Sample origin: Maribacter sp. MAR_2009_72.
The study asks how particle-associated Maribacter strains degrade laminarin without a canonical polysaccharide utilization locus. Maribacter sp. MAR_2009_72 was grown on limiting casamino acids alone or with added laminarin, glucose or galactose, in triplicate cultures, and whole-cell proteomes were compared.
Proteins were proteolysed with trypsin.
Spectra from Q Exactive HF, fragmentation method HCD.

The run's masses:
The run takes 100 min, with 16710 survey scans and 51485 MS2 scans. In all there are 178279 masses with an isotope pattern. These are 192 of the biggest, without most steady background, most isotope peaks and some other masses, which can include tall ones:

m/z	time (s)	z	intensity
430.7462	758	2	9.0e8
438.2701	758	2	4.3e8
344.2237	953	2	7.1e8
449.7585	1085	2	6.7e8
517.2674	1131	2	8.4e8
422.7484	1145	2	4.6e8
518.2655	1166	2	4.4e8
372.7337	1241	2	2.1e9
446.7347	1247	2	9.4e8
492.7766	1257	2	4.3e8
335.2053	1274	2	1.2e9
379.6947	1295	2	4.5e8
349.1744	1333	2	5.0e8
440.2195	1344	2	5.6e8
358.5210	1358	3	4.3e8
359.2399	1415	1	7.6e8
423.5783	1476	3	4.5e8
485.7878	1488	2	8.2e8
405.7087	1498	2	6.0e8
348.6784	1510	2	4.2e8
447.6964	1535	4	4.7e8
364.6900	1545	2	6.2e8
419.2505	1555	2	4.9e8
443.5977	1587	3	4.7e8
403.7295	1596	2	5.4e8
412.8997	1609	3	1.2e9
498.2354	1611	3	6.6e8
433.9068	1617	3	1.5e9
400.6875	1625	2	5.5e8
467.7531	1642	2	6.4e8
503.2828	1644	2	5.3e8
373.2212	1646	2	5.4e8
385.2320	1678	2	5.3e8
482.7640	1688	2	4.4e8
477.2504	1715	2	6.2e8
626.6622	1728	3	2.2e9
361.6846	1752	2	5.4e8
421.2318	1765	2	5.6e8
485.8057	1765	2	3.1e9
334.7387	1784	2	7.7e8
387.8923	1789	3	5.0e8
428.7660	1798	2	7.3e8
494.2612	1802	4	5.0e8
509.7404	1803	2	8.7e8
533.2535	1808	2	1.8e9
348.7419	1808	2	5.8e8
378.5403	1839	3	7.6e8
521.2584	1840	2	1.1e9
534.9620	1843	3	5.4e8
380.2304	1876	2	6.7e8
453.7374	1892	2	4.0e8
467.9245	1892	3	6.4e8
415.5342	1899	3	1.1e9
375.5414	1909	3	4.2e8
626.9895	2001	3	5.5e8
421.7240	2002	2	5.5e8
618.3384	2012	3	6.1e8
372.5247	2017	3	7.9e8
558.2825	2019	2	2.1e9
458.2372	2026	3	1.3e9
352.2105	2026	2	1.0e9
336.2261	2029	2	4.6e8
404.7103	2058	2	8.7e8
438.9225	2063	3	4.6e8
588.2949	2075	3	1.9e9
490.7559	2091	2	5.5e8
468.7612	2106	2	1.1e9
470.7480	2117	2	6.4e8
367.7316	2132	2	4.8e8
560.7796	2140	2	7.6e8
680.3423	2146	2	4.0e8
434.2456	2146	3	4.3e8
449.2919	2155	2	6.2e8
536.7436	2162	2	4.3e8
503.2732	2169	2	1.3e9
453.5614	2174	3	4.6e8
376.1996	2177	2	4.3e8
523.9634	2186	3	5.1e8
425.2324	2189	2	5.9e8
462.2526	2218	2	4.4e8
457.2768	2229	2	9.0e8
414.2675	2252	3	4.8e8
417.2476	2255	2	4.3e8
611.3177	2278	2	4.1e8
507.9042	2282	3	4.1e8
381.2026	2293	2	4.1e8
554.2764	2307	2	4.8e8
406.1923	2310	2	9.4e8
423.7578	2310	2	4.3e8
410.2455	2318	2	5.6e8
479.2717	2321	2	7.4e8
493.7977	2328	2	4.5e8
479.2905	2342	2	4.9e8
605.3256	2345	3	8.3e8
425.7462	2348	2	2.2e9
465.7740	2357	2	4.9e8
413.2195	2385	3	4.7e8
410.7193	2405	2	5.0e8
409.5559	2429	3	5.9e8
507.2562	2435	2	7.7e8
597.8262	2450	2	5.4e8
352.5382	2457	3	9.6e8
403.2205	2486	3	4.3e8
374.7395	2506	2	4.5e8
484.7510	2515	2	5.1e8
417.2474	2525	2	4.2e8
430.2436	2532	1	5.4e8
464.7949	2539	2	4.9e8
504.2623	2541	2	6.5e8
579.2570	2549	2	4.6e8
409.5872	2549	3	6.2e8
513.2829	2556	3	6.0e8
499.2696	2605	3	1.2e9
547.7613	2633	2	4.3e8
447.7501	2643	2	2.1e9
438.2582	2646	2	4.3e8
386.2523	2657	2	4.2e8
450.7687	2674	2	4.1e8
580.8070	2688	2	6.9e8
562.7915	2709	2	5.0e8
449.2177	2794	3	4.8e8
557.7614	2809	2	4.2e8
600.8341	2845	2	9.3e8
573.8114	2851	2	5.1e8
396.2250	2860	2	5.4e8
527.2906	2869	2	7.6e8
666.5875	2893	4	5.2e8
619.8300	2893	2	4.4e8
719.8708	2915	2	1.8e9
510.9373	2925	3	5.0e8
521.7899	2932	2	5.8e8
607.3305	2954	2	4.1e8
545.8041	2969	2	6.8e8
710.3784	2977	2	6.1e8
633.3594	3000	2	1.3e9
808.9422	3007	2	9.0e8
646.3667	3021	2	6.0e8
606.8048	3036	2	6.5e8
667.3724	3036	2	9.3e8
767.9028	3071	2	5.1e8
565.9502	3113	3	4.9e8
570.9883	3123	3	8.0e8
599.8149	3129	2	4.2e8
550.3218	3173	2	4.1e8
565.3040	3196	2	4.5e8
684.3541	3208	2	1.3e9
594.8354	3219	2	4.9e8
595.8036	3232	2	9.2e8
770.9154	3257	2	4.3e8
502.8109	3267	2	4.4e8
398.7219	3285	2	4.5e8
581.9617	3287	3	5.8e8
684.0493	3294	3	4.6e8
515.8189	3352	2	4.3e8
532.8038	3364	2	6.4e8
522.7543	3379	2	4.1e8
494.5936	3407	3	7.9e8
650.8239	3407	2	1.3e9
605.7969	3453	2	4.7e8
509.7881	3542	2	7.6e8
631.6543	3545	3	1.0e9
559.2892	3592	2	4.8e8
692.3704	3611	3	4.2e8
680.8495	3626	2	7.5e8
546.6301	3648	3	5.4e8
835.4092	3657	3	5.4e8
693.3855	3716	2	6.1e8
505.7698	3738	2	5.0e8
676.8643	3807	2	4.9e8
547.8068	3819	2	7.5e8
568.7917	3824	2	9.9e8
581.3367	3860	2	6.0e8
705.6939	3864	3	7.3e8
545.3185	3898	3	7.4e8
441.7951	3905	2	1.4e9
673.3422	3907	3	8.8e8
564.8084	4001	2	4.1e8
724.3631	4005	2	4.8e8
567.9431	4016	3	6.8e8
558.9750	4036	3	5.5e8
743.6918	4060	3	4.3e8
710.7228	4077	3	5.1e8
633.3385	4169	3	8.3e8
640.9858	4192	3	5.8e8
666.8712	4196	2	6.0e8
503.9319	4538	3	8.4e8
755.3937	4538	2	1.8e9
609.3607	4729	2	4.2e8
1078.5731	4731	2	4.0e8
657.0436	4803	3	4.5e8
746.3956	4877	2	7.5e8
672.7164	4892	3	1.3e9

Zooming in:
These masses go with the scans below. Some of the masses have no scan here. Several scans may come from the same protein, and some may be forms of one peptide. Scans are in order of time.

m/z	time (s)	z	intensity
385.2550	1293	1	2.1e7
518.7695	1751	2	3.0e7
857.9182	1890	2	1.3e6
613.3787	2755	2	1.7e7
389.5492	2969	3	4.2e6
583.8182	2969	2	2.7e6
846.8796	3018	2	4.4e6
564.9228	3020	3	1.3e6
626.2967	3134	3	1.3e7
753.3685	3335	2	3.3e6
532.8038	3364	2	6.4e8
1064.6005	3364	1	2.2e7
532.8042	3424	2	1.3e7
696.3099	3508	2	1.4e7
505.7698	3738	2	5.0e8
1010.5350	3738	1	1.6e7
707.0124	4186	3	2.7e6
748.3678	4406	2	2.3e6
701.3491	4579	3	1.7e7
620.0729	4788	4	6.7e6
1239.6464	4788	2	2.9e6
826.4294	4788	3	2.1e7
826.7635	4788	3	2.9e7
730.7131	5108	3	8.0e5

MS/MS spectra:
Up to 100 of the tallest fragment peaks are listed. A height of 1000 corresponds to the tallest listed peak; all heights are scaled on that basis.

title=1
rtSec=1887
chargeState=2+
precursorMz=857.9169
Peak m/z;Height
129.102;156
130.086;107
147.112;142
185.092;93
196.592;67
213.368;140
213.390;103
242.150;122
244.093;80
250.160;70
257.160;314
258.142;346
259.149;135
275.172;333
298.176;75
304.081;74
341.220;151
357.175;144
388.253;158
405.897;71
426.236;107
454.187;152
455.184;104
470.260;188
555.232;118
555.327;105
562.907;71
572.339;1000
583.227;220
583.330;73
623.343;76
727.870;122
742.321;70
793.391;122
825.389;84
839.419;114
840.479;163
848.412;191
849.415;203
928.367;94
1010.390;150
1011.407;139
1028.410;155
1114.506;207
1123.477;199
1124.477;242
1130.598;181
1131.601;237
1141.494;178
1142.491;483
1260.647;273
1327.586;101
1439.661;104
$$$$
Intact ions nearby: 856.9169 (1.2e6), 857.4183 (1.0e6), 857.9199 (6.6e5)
What it could be:
1) GAMGHETENTLPSIQK as its M+2 isotope [85%]
Fragment matches: y1 (147.112), y2 (275.172), y3 (388.253), y5 (572.339), y10 (1130.598), b5 (454.187), b6 (583.227), b10 (1028.410), b11 (1141.494), y1-H2O (129.102), y1-NH3 (130.086), y2-H2O (257.160), y2-NH3 (258.142), b9-H2O^2+ (455.184), b10-H2O (1010.390), b11-H2O (1123.477), b11-NH3 (1124.477), a6 (555.232), precursor-NH3^2+ (848.412), internal-PS (185.092), internal-IQ (242.150), internal-EN (244.093), internal-LPS (298.176), internal-NTLP (426.236), y10 isotope (1131.601), b11 isotope (1142.491)

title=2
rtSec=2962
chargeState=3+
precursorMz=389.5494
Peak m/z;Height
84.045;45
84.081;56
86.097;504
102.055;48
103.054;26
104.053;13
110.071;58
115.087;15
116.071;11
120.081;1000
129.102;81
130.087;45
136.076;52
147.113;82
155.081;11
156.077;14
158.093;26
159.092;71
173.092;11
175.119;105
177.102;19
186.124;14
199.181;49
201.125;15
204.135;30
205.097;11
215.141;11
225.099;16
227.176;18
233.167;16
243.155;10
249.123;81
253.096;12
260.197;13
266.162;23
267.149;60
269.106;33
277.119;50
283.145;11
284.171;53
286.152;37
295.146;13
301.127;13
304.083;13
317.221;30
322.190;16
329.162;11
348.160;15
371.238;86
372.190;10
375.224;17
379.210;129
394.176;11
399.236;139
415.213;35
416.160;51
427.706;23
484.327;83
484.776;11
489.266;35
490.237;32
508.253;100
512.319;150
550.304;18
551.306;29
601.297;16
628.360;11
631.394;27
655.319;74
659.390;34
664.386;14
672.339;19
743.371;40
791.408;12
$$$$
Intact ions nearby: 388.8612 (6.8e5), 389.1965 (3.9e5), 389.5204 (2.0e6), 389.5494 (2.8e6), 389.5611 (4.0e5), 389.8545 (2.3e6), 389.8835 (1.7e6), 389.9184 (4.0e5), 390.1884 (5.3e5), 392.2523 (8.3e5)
What it could be:
1) RELIFEGFR [99%]
Fragment matches: y1 (175.119), y2 (322.190), y3 (379.210), y4 (508.253), y5 (655.319), b2 (286.152), b3 (399.236), b4 (512.319), b5 (659.390), y1-NH3 (158.093), y4-H2O (490.237), a3 (371.238), a4 (484.327), a5 (631.394), internal-GF-CO (177.102), internal-LI-CO (199.181), internal-GF (205.097), internal-LI (227.176), internal-FE-CO (249.123), internal-FE (277.119), imm E-H2O (84.045), imm L/I (86.097), imm E (102.055), imm F (120.081)

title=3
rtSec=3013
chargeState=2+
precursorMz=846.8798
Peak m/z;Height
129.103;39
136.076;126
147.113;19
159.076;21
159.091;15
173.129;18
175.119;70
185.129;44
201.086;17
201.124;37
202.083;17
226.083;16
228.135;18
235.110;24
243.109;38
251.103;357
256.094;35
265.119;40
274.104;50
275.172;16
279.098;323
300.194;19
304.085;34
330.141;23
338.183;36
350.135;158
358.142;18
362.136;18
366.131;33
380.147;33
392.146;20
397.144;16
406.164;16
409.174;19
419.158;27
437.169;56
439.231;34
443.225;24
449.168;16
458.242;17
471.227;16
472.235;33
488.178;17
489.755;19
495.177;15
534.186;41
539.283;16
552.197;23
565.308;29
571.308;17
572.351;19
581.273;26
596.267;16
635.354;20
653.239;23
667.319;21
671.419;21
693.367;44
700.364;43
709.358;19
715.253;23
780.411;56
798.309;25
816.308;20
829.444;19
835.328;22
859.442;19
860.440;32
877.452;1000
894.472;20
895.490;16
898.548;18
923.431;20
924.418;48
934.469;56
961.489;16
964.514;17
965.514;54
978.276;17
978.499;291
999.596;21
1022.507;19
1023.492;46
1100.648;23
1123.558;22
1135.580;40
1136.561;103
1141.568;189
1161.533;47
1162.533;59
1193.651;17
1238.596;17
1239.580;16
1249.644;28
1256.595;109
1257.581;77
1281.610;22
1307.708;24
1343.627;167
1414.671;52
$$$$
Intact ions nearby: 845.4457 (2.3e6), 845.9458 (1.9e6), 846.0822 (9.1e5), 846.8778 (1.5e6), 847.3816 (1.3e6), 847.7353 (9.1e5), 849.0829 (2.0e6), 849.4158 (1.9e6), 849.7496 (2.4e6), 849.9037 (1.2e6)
What it could be:
1) DYASDYTPSGANLYR [99%]
Fragment matches: y1 (175.119), y2 (338.183), y4 (565.308), y6 (693.367), y7 (780.411), y8 (877.452), y8^2+ (439.231), y9 (978.499), y9^2+ (489.755), y10 (1141.568), y11 (1256.595), y12 (1343.627), y13 (1414.671), b2 (279.098), b3 (350.135), b4 (437.169), b5 (552.197), b6 (715.253), b7 (816.308), y8-H2O (859.442), y8-NH3 (860.440), y9-NH3 (961.489), y10-H2O (1123.558), y11-H2O (1238.596), y11-NH3 (1239.580), b4-H2O (419.158), b5-H2O (534.186), b7-H2O (798.309), a2 (251.103), a4 (409.174), internal-AS (159.076), internal-NL (228.135), internal-YA (235.110), internal-GAN (243.109), internal-ASD-H2O (256.094), internal-YT (265.119), internal-ASD (274.104), internal-SGAN (330.141), internal-DYT-H2O (362.136), internal-SDY (366.131), internal-DYT (380.147), imm Y (136.076)

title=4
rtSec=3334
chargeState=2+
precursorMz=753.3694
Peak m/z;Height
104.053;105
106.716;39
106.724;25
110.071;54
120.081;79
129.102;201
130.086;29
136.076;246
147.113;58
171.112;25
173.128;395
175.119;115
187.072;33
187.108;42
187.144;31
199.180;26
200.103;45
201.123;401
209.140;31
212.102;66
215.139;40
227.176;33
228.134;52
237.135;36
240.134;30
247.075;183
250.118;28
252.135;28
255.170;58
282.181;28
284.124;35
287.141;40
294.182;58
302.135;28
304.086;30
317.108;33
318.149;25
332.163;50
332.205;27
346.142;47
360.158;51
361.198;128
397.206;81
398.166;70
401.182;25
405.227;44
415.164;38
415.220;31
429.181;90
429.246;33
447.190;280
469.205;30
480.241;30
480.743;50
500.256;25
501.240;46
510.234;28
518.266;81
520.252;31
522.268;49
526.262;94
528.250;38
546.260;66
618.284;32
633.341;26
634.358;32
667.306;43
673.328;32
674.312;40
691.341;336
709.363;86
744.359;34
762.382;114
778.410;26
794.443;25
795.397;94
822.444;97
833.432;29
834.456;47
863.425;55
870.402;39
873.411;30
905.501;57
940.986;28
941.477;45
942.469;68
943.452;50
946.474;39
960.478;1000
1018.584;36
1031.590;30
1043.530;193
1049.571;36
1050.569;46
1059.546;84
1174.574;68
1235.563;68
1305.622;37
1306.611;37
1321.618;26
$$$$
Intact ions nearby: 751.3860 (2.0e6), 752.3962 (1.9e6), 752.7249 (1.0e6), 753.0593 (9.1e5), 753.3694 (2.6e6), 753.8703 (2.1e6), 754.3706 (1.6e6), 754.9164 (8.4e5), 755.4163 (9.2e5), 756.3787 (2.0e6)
What it could be:
1) SLMDVPTAPNGEKF [99%]
Fragment matches: y2 (294.182), y4 (480.241), y6 (691.341), y7 (762.382), y8 (863.425), y9 (960.478), y9^2+ (480.743), y10 (1059.546), y11 (1174.574), y12 (1305.622), b2 (201.123), b3 (332.163), b4 (447.190), b5 (546.260), b7 (744.359), y6-H2O (673.328), y6-NH3 (674.312), y9-H2O (942.469), y9-NH3 (943.452), b4-H2O (429.181), b5-H2O (528.250), a2 (173.128), a5 (518.266), internal-GE (187.072), internal-PN (212.102), internal-MD (247.075), internal-MDV (346.142), internal-LMD (360.158), internal-PNGE (398.166), internal-PNGEK (526.262), imm M (104.053), imm F (120.081)

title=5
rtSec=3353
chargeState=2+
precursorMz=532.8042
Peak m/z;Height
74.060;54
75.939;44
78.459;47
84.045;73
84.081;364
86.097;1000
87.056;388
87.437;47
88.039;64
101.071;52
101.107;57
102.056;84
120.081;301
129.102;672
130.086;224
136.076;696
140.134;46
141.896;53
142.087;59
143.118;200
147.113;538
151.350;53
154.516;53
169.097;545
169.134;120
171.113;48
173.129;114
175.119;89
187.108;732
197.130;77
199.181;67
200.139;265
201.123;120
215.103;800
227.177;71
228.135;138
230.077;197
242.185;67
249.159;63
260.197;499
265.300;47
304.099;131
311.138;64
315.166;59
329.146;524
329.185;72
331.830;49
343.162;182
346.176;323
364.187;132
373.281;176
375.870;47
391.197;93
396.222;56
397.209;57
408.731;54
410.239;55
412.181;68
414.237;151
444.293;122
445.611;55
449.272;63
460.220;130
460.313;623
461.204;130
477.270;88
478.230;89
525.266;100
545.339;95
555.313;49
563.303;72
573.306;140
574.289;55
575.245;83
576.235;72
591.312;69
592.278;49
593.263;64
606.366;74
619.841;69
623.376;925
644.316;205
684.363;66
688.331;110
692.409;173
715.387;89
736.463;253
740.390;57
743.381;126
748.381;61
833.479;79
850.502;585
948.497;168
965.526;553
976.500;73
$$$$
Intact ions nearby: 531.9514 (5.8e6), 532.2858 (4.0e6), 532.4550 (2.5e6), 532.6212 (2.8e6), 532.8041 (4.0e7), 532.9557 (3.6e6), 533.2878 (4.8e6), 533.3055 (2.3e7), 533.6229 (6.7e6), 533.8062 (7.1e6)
What it could be:
1) VDNLYSILK [99%]
Fragment matches: y1 (147.113), y2 (260.197), y3 (373.281), y4 (460.313), y5 (623.376), y6 (736.463), y7 (850.502), y8 (965.526), b2 (215.103), b3 (329.146), y1-H2O (129.102), y1-NH3 (130.086), y2-H2O (242.185), y7-NH3 (833.479), y8-NH3 (948.497), b3-H2O (311.138), a2 (187.108), internal-SI-CO (173.129), internal-IL-CO (199.181), internal-NL-CO (200.139), internal-SI (201.123), internal-IL (227.177), internal-NL (228.135), internal-DN (230.077), internal-DNL (343.162), internal-LYS-H2O (346.176), internal-LYS (364.187), internal-NLY (391.197), internal-LYSI (477.270), internal-NLYS (478.230), imm K-NH3 (84.081), imm L/I (86.097), imm N (87.056), imm D (88.039), imm K (101.107), imm Y (136.076)

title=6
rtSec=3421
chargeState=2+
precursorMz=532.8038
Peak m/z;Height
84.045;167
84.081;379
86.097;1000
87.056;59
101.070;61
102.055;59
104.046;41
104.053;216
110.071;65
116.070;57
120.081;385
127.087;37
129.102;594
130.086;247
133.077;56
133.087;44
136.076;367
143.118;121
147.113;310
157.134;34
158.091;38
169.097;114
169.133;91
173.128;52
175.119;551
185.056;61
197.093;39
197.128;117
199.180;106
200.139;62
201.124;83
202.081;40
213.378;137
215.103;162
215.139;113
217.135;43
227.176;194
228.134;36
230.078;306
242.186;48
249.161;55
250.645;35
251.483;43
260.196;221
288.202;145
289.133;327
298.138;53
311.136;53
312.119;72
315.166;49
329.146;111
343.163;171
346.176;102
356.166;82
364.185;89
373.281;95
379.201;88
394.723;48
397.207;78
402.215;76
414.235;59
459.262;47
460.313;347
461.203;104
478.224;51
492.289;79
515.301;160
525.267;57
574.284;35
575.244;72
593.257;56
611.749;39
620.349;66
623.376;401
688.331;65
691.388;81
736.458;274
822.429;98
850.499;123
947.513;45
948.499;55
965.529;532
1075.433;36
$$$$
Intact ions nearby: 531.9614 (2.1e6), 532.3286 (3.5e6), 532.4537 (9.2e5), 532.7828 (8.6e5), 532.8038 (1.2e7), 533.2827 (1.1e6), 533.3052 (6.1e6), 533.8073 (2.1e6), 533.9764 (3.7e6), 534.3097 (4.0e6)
Same precursor as scan 5. The peaks in common include scan 5's y1, y2, y3, y4, y5, y6, y7 and y8.
What it could be:
1) VDNLYSILK [99%]
Fragment matches: y1 (147.113), y2 (260.196), y3 (373.281), y4 (460.313), y5 (623.376), y6 (736.458), y7 (850.499), y8 (965.529), b2 (215.103), b3 (329.146), y1-H2O (129.102), y1-NH3 (130.086), y2-H2O (242.186), y8-H2O (947.513), y8-NH3 (948.499), b2-H2O (197.093), b3-H2O (311.136), b3-NH3 (312.119), internal-DNL (343.163), internal-LYS-H2O (346.176), internal-LYS (364.185), imm K-NH3 (84.081), imm L/I (86.097), imm N (87.056), imm Y (136.076)

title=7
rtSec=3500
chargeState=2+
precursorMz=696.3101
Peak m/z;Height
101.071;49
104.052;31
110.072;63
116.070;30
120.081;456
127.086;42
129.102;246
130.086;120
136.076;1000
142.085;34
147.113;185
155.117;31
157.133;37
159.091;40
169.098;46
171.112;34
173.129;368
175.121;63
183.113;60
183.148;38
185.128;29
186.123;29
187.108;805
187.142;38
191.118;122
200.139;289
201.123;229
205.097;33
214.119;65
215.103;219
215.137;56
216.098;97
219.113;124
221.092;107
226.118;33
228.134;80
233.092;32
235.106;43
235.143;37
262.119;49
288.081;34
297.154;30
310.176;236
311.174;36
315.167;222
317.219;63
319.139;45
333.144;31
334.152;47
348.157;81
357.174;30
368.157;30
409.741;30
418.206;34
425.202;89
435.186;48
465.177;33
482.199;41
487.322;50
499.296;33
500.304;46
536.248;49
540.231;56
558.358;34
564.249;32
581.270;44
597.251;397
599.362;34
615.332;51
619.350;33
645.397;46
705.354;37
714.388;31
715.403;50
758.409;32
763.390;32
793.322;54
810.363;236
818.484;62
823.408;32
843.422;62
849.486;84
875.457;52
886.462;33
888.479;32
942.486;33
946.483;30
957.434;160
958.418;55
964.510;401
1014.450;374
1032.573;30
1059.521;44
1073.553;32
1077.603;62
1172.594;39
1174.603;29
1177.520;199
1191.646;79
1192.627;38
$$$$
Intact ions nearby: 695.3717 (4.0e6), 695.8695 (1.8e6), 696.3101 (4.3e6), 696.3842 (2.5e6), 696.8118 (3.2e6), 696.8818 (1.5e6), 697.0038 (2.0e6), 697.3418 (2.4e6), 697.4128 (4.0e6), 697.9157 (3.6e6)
What it could be:
1) DVYGFNVGDDYK [99%]
Fragment matches: y1 (147.113), y2 (310.176), y3 (425.202), y4 (540.231), y5 (597.251), y7 (810.363), y8 (957.434), y9 (1014.450), y10 (1177.520), b2 (215.103), b4 (435.186), y1-H2O (129.102), y1-NH3 (130.086), b5-H2O (564.249), a2 (187.108), internal-NV-CO (186.123), internal-GF (205.097), internal-NV (214.119), internal-YG (221.092), internal-FN (262.119), internal-GDD (288.081), internal-GFN (319.139), internal-YGF (368.157), internal-GFNV (418.206), imm F (120.081), imm Y (136.076)

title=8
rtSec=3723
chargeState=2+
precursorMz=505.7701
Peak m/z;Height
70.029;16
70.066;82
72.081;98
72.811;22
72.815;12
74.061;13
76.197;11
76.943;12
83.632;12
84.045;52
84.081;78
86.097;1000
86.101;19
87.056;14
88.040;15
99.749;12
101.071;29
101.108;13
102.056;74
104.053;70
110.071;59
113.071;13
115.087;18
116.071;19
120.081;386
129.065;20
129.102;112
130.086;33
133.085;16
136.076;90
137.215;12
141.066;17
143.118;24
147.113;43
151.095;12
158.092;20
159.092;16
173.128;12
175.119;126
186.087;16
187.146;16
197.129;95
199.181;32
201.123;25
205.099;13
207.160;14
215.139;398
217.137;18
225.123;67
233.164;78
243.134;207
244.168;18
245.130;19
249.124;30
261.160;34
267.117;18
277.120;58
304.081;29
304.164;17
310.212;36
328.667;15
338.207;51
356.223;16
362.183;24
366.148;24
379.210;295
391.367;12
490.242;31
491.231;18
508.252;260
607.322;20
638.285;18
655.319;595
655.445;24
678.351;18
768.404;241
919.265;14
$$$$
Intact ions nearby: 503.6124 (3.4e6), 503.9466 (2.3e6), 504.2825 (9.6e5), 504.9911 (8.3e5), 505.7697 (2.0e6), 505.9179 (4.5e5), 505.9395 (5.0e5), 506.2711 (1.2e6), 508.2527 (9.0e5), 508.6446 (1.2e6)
Compared with scan 2, the neutral mass is about 156.10 Da lighter. Recurring here: scan 2's y1, y3, y4 and y5. Shifted by that mass: that scan's b3 to 243.134 (b2 here).
What it could be:
1) ELIFEGFR [99%]
Fragment matches: y1 (175.119), y3 (379.210), y4 (508.252), y5 (655.319), y6 (768.404), b2 (243.134), y1-NH3 (158.092), y3-NH3 (362.183), y4-H2O (490.242), b2-H2O (225.123), b3-H2O (338.207), a1 (102.056), a2 (215.139), internal-GF (205.099), internal-IF-CO (233.164), internal-FE-CO (249.124), internal-IF (261.160), internal-FE (277.120), imm E-H2O (84.045), imm L/I (86.097), imm F (120.081)

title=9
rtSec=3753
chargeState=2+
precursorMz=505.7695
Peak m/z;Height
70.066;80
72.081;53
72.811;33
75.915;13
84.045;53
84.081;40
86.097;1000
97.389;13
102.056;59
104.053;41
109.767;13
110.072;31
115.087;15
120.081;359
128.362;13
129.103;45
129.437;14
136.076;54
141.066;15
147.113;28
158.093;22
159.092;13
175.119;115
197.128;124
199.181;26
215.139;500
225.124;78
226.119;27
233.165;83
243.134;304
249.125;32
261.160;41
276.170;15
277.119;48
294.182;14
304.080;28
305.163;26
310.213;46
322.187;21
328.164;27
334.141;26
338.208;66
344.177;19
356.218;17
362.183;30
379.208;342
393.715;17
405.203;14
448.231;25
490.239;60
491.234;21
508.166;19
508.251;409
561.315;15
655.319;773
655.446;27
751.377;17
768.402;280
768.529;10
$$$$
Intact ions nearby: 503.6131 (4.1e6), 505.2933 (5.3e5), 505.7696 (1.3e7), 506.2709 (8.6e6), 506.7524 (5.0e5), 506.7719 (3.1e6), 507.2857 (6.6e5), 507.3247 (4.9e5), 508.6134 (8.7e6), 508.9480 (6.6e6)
Same precursor as scan 8. Shared peaks include that scan's b2, y1, y3, y4, y5 and y6.
What it could be:
1) ELIFEGFR [99%]
Fragment matches: y1 (175.119), y2 (322.187), y3 (379.208), y4 (508.251), y5 (655.319), y5^2+ (328.164), y6 (768.402), b2 (243.134), b3 (356.218), y1-NH3 (158.093), y2-NH3 (305.163), y3-NH3 (362.183), y4-H2O (490.239), y6-NH3 (751.377), b2-H2O (225.124), b3-H2O (338.208), a1 (102.056), a2 (215.139), internal-IF-CO (233.165), internal-FE-CO (249.125), internal-IF (261.160), internal-FE (277.119), internal-FEG (334.141), imm E-H2O (84.045), imm L/I (86.097), imm F (120.081)

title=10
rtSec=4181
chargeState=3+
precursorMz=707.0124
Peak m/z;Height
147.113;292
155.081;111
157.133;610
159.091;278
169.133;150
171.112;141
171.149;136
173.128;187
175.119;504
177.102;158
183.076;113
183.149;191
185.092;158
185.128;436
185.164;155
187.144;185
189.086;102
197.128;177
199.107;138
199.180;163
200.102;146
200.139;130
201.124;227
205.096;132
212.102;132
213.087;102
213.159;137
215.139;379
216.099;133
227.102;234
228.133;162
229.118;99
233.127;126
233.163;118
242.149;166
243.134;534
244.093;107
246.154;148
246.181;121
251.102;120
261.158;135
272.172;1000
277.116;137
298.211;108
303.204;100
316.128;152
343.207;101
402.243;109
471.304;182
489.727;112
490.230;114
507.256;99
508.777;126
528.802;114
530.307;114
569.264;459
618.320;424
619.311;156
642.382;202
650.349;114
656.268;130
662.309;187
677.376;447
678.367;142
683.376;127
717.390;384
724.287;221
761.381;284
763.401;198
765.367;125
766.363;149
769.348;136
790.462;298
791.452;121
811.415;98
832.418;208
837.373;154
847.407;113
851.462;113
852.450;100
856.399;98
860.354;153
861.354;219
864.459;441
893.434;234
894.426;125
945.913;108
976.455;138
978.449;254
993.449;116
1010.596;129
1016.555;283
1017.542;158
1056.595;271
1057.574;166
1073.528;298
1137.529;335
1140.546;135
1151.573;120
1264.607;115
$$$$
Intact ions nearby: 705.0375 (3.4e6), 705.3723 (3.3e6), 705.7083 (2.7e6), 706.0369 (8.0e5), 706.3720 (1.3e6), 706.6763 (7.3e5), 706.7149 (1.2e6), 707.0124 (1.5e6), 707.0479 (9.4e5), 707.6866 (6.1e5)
What it could be:
1) AILTTGFEFPM(ox)NEEAFGVK as its M+2 isotope [99%]
Fragment matches: y1 (147.113), y2 (246.181), y3 (303.204), y5^2+ (261.158), y6 (650.349), y8 (893.434), y10 (1137.529), y10^2+ (569.264), b2 (185.128), b3 (298.211), y7-H2O (761.381), y10-CH4SO (1073.528), a2 (157.133)

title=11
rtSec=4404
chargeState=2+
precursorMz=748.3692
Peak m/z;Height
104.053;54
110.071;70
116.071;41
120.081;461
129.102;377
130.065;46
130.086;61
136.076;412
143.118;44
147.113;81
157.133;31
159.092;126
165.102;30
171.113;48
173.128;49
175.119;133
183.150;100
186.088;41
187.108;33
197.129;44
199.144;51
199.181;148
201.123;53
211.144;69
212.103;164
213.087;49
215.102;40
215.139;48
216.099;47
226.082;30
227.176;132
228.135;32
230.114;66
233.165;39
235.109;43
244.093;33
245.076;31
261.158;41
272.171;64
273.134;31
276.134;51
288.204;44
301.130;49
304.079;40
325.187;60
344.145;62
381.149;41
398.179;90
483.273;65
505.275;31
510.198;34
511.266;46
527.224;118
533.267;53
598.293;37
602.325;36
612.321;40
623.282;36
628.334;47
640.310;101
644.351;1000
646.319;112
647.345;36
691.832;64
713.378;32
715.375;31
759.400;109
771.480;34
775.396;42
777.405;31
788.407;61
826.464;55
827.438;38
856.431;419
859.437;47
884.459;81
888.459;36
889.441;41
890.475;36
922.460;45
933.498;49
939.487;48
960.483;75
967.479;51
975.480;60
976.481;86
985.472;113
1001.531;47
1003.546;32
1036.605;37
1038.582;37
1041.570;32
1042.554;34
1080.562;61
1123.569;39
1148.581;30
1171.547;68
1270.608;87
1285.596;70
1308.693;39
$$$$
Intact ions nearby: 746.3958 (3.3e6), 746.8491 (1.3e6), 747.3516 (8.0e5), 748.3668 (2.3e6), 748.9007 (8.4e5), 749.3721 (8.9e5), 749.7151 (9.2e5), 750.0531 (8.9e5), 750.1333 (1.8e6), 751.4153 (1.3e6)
What it could be:
1) LPNWEPDPGAFPR [99%]
Fragment matches: y1 (175.119), y2 (272.171), y6 (644.351), y8 (856.431), y9 (985.472), y10 (1171.547), y11 (1285.596), y12^2+ (691.832), b2 (211.144), b3 (325.187), b4 (511.266), b5 (640.310), b5-NH3 (623.282), a2 (183.150), a4 (483.273), internal-GAF (276.134), internal-PNWE (527.224), imm F (120.081), imm W (159.092)

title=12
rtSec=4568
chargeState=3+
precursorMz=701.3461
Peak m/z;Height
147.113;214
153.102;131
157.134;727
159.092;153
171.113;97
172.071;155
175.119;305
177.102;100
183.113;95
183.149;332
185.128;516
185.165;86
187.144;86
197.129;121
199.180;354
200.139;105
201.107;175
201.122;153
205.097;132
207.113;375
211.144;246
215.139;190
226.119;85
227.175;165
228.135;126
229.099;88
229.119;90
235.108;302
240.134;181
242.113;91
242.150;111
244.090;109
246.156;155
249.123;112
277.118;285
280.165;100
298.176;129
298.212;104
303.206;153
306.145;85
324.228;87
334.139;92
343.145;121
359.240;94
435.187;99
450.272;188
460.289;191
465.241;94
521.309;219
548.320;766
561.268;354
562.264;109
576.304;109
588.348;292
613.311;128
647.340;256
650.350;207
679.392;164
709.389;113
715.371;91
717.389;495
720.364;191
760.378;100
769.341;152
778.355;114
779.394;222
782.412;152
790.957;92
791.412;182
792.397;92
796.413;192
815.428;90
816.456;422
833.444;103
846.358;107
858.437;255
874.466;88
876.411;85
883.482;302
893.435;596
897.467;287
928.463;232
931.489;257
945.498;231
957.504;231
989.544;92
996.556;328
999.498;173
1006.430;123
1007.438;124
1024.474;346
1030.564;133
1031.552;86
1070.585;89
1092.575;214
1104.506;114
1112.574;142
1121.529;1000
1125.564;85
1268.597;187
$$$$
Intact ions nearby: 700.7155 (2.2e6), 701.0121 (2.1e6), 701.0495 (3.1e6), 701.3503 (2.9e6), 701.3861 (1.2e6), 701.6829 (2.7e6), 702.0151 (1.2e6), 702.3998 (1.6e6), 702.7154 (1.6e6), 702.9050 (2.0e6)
What it could be:
1) AILTTGFEFPMNEEAFGVK as its M+1 isotope [99%]
Fragment matches: y1 (147.113), y3 (303.206), y4 (450.272), y5 (521.309), y6 (650.350), y7 (779.394), y8 (893.435), y9 (1024.474), y10 (1121.529), y10^2+ (561.268), y11 (1268.597), b2 (185.128), b3 (298.212), b8 (833.444), y8-NH3 (876.411), y10-NH3 (1104.506), b8-H2O (815.428), a2 (157.134), internal-TGF (306.145), internal-GFE (334.139), internal-PMN (343.145), internal-TGFE (435.187)

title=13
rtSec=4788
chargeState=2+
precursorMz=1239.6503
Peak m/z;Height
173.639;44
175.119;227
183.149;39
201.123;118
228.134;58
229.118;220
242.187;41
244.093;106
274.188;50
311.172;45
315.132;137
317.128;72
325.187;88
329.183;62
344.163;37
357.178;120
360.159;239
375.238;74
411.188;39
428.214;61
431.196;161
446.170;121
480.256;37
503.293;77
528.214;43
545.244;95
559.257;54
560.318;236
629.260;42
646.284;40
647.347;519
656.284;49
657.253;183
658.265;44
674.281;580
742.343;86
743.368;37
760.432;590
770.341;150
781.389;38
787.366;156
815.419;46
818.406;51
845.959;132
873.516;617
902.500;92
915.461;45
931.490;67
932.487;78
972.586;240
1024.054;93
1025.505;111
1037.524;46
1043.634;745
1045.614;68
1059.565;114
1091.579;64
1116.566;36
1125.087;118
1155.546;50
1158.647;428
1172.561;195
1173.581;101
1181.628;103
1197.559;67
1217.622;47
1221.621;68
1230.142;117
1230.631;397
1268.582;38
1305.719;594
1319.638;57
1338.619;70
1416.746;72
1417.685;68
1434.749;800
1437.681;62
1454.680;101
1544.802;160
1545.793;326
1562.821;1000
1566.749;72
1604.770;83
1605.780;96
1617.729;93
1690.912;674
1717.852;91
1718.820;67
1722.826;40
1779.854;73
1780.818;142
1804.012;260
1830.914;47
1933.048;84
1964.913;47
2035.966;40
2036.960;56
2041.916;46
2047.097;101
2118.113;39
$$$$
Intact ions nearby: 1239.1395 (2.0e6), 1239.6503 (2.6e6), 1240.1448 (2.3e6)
What it could be:
1) DIMANELKQEFDAVILSGGATVR as its M+1 isotope [99%]
Fragment matches: y1 (175.119), y2 (274.188), y3 (375.238), y5 (503.293), y6 (560.318), y7 (647.347), y8 (760.432), y9 (873.516), y10 (972.586), y11 (1043.634), y12 (1158.647), y13 (1305.719), y14 (1434.749), y15 (1562.821), y16 (1690.912), y16^2+ (845.959), y17 (1804.012), y17^2+ (902.500), y18 (1933.048), y19 (2047.097), y19^2+ (1024.054), y20 (2118.113), y20^2+ (1059.565), y21^2+ (1125.087), y22^2+ (1181.628), b2 (229.118), b3 (360.159), b4 (431.196), b5 (545.244), b6 (674.281), b7 (787.366), b8 (915.461), b10 (1172.561), b11 (1319.638), b14 (1604.770), b15 (1717.852), b16 (1830.914), y14-H2O (1416.746), y15-H2O (1544.802), y15-NH3 (1545.793), y21-NH3^2+ (1116.566), b5-NH3 (528.214), b6-NH3 (657.253), b7-NH3 (770.341), b9-H2O (1025.505), b10-NH3 (1155.546), a2 (201.123), a6 (646.284), precursor-H2O^2+ (1230.142), precursor-NH3^2+ (1230.631), internal-LK (242.187), internal-NE (244.093), internal-ANE (315.132), internal-MAN (317.128), internal-GATV (329.183), internal-NEL (357.178), internal-ANEL (428.214), internal-MANE (446.170), b14 isotope (1605.780)

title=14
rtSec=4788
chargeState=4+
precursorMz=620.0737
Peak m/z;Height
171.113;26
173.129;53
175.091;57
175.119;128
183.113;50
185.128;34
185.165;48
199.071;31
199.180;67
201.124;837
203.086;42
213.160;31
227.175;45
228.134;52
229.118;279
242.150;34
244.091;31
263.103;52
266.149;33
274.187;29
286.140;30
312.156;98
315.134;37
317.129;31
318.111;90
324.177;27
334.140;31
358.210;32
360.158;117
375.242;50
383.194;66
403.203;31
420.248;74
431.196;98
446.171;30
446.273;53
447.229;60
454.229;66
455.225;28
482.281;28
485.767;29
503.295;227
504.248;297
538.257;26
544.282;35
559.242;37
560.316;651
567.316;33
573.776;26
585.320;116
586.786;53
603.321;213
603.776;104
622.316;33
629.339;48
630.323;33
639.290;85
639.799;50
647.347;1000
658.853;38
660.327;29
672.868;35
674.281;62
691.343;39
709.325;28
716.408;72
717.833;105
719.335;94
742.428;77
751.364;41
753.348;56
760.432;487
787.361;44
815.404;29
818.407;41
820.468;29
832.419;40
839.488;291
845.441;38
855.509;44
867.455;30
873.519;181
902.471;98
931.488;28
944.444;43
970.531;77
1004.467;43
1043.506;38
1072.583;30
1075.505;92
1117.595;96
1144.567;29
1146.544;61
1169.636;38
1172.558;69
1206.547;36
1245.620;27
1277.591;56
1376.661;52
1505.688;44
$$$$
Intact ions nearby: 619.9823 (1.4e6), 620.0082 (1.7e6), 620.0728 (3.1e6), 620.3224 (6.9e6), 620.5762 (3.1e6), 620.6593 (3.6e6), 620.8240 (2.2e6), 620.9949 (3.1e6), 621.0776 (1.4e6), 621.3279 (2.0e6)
What it could be:
1) DIMANELKQEFDAVILSGGATVR [99%]
Fragment matches: y1 (175.119), y2 (274.187), y4 (446.273), y5 (503.295), y6 (560.316), y7 (647.347), y7^2+ (324.177), y8 (760.432), y9 (873.519), b2 (229.118), b3 (360.158), b4 (431.196), b6 (674.281), b7 (787.361), b10 (1172.558), b10^2+ (586.786), b12^2+ (717.833), b13 (1505.688), b13^2+ (753.348), y3-NH3 (358.210), y7-H2O (629.339), y7-NH3 (630.323), y8-H2O (742.428), y9-H2O (855.509), b12-NH3^2+ (709.325), a2 (201.124), a4 (403.203), a10 (1144.567), internal-AV (171.113), internal-MA-CO (175.091), internal-VI-CO (185.165), internal-IL-CO (199.180), internal-MA (203.086), internal-VI (213.160), internal-IL (227.175), internal-NE (244.091), internal-FD (263.103), internal-DAV (286.140), internal-MAN (317.129), internal-FDA (334.140), internal-MANE (446.171)

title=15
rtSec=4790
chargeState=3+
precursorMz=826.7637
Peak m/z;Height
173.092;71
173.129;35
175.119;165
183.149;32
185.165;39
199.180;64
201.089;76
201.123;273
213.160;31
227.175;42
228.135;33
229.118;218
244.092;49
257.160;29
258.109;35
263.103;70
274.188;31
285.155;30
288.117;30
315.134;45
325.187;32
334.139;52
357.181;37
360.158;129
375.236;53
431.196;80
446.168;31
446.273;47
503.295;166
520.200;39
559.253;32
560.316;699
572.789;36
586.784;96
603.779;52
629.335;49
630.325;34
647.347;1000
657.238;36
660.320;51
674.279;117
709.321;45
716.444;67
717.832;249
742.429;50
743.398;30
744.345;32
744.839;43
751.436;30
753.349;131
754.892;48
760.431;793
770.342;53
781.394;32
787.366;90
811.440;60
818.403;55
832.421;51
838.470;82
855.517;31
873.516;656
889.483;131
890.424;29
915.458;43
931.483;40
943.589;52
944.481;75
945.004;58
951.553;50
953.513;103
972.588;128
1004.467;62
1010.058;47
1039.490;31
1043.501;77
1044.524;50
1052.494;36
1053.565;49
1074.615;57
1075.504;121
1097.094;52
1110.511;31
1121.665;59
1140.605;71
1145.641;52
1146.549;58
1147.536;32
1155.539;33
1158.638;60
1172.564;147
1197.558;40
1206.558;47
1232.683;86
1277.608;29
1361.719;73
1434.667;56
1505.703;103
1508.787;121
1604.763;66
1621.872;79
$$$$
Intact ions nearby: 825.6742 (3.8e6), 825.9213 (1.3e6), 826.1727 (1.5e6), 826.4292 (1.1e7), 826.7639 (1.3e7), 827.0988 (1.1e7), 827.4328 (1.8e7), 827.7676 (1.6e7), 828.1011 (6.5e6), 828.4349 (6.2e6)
What it could be:
1) DIMANELKQEFDAVILSGGATVR as its M+1 isotope [99%]
Fragment matches: y1 (175.119), y2 (274.188), y3 (375.236), y4 (446.273), y5 (503.295), y6 (560.316), y7 (647.347), y8 (760.431), y9 (873.516), y10 (972.588), y12 (1158.638), b2 (229.118), b3 (360.158), b4 (431.196), b6 (674.279), b7 (787.366), b8 (915.458), b10 (1172.564), b10^2+ (586.784), b11^2+ (660.320), b12 (1434.667), b12^2+ (717.832), b13 (1505.703), b13^2+ (753.349), b14 (1604.763), y2-NH3 (257.160), y7-H2O (629.335), y7-NH3 (630.325), y8-NH3 (743.398), b7-NH3 (770.342), b10-NH3 (1155.539), b12-NH3^2+ (709.321), b13-H2O^2+ (744.345), b13-NH3^2+ (744.839), a2 (201.123), internal-AT (173.092), internal-VI-CO (185.165), internal-IL-CO (199.180), internal-VI (213.160), internal-IL (227.175), internal-NE (244.092), internal-QE (258.109), internal-FD (263.103), internal-FDA (334.139), internal-MANE (446.168)

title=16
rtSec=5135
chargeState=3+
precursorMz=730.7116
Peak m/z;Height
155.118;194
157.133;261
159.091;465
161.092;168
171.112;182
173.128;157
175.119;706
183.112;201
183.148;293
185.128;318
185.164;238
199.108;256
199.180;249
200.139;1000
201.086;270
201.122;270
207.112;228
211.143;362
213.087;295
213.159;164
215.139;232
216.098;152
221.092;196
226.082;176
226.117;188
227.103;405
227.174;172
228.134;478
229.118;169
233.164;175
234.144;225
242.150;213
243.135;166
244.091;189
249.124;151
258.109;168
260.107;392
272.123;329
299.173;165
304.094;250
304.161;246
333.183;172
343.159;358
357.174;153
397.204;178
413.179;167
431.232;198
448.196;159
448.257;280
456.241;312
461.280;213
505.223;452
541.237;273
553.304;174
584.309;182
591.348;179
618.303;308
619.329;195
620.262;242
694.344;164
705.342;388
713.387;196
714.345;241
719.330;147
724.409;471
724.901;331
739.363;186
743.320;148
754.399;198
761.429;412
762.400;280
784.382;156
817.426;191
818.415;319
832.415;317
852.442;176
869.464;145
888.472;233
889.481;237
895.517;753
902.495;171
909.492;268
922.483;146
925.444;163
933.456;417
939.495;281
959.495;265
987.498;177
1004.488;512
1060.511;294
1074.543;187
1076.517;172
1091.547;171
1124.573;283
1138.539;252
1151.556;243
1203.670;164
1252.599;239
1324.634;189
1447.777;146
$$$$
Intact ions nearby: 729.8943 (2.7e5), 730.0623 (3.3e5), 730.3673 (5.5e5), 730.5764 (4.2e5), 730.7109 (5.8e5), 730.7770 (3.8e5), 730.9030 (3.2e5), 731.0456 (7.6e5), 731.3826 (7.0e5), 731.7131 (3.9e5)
What it could be: no confident match

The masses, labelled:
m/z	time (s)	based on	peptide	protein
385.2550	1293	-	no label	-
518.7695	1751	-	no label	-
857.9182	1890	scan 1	GAMGHETENTLPSIQK as its M+2 isotope	Glycerophosphoryl diester phosphodiesterase (A0ABY0V039)
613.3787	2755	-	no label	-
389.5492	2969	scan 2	RELIFEGFR	RagB/SusD family nutrient uptake outer membrane protein (A0A223V7N4)
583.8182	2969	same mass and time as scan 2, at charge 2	RELIFEGFR	RagB/SusD family nutrient uptake outer membrane protein (A0A223V7N4)
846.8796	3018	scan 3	DYASDYTPSGANLYR	-
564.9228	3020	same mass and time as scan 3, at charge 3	DYASDYTPSGANLYR	-
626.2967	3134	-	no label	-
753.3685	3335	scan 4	SLMDVPTAPNGEKF	-
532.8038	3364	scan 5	VDNLYSILK	RagB/SusD family nutrient uptake outer membrane protein (A0A223V7N4)
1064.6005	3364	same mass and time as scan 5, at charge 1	VDNLYSILK	RagB/SusD family nutrient uptake outer membrane protein (A0A223V7N4)
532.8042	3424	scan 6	VDNLYSILK	RagB/SusD family nutrient uptake outer membrane protein (A0A223V7N4)
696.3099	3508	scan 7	DVYGFNVGDDYK	-
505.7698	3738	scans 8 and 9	ELIFEGFR	RagB/SusD family nutrient uptake outer membrane protein (A0A223V7N4)
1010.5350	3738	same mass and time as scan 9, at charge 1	ELIFEGFR	RagB/SusD family nutrient uptake outer membrane protein (A0A223V7N4)
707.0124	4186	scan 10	AILTTGFEFPM(ox)NEEAFGVK as its M+2 isotope	-
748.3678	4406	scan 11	LPNWEPDPGAFPR	-
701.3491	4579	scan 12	AILTTGFEFPMNEEAFGVK as its M+1 isotope	-
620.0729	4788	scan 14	DIMANELKQEFDAVILSGGATVR	-
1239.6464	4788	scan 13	DIMANELKQEFDAVILSGGATVR as its M+1 isotope	-
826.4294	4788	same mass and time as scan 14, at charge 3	DIMANELKQEFDAVILSGGATVR	-
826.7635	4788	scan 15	DIMANELKQEFDAVILSGGATVR as its M+1 isotope	-
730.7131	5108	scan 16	no label	-

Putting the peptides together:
- Scans 2, 5, 6, 8 and 9: 3 peptides of RagB/SusD family nutrient uptake outer membrane protein (CJ263_12780, A0A223V7N4, Maribacter cobaltidurans). These scans cover residues 46-54 and 402-410 of its 462 residues.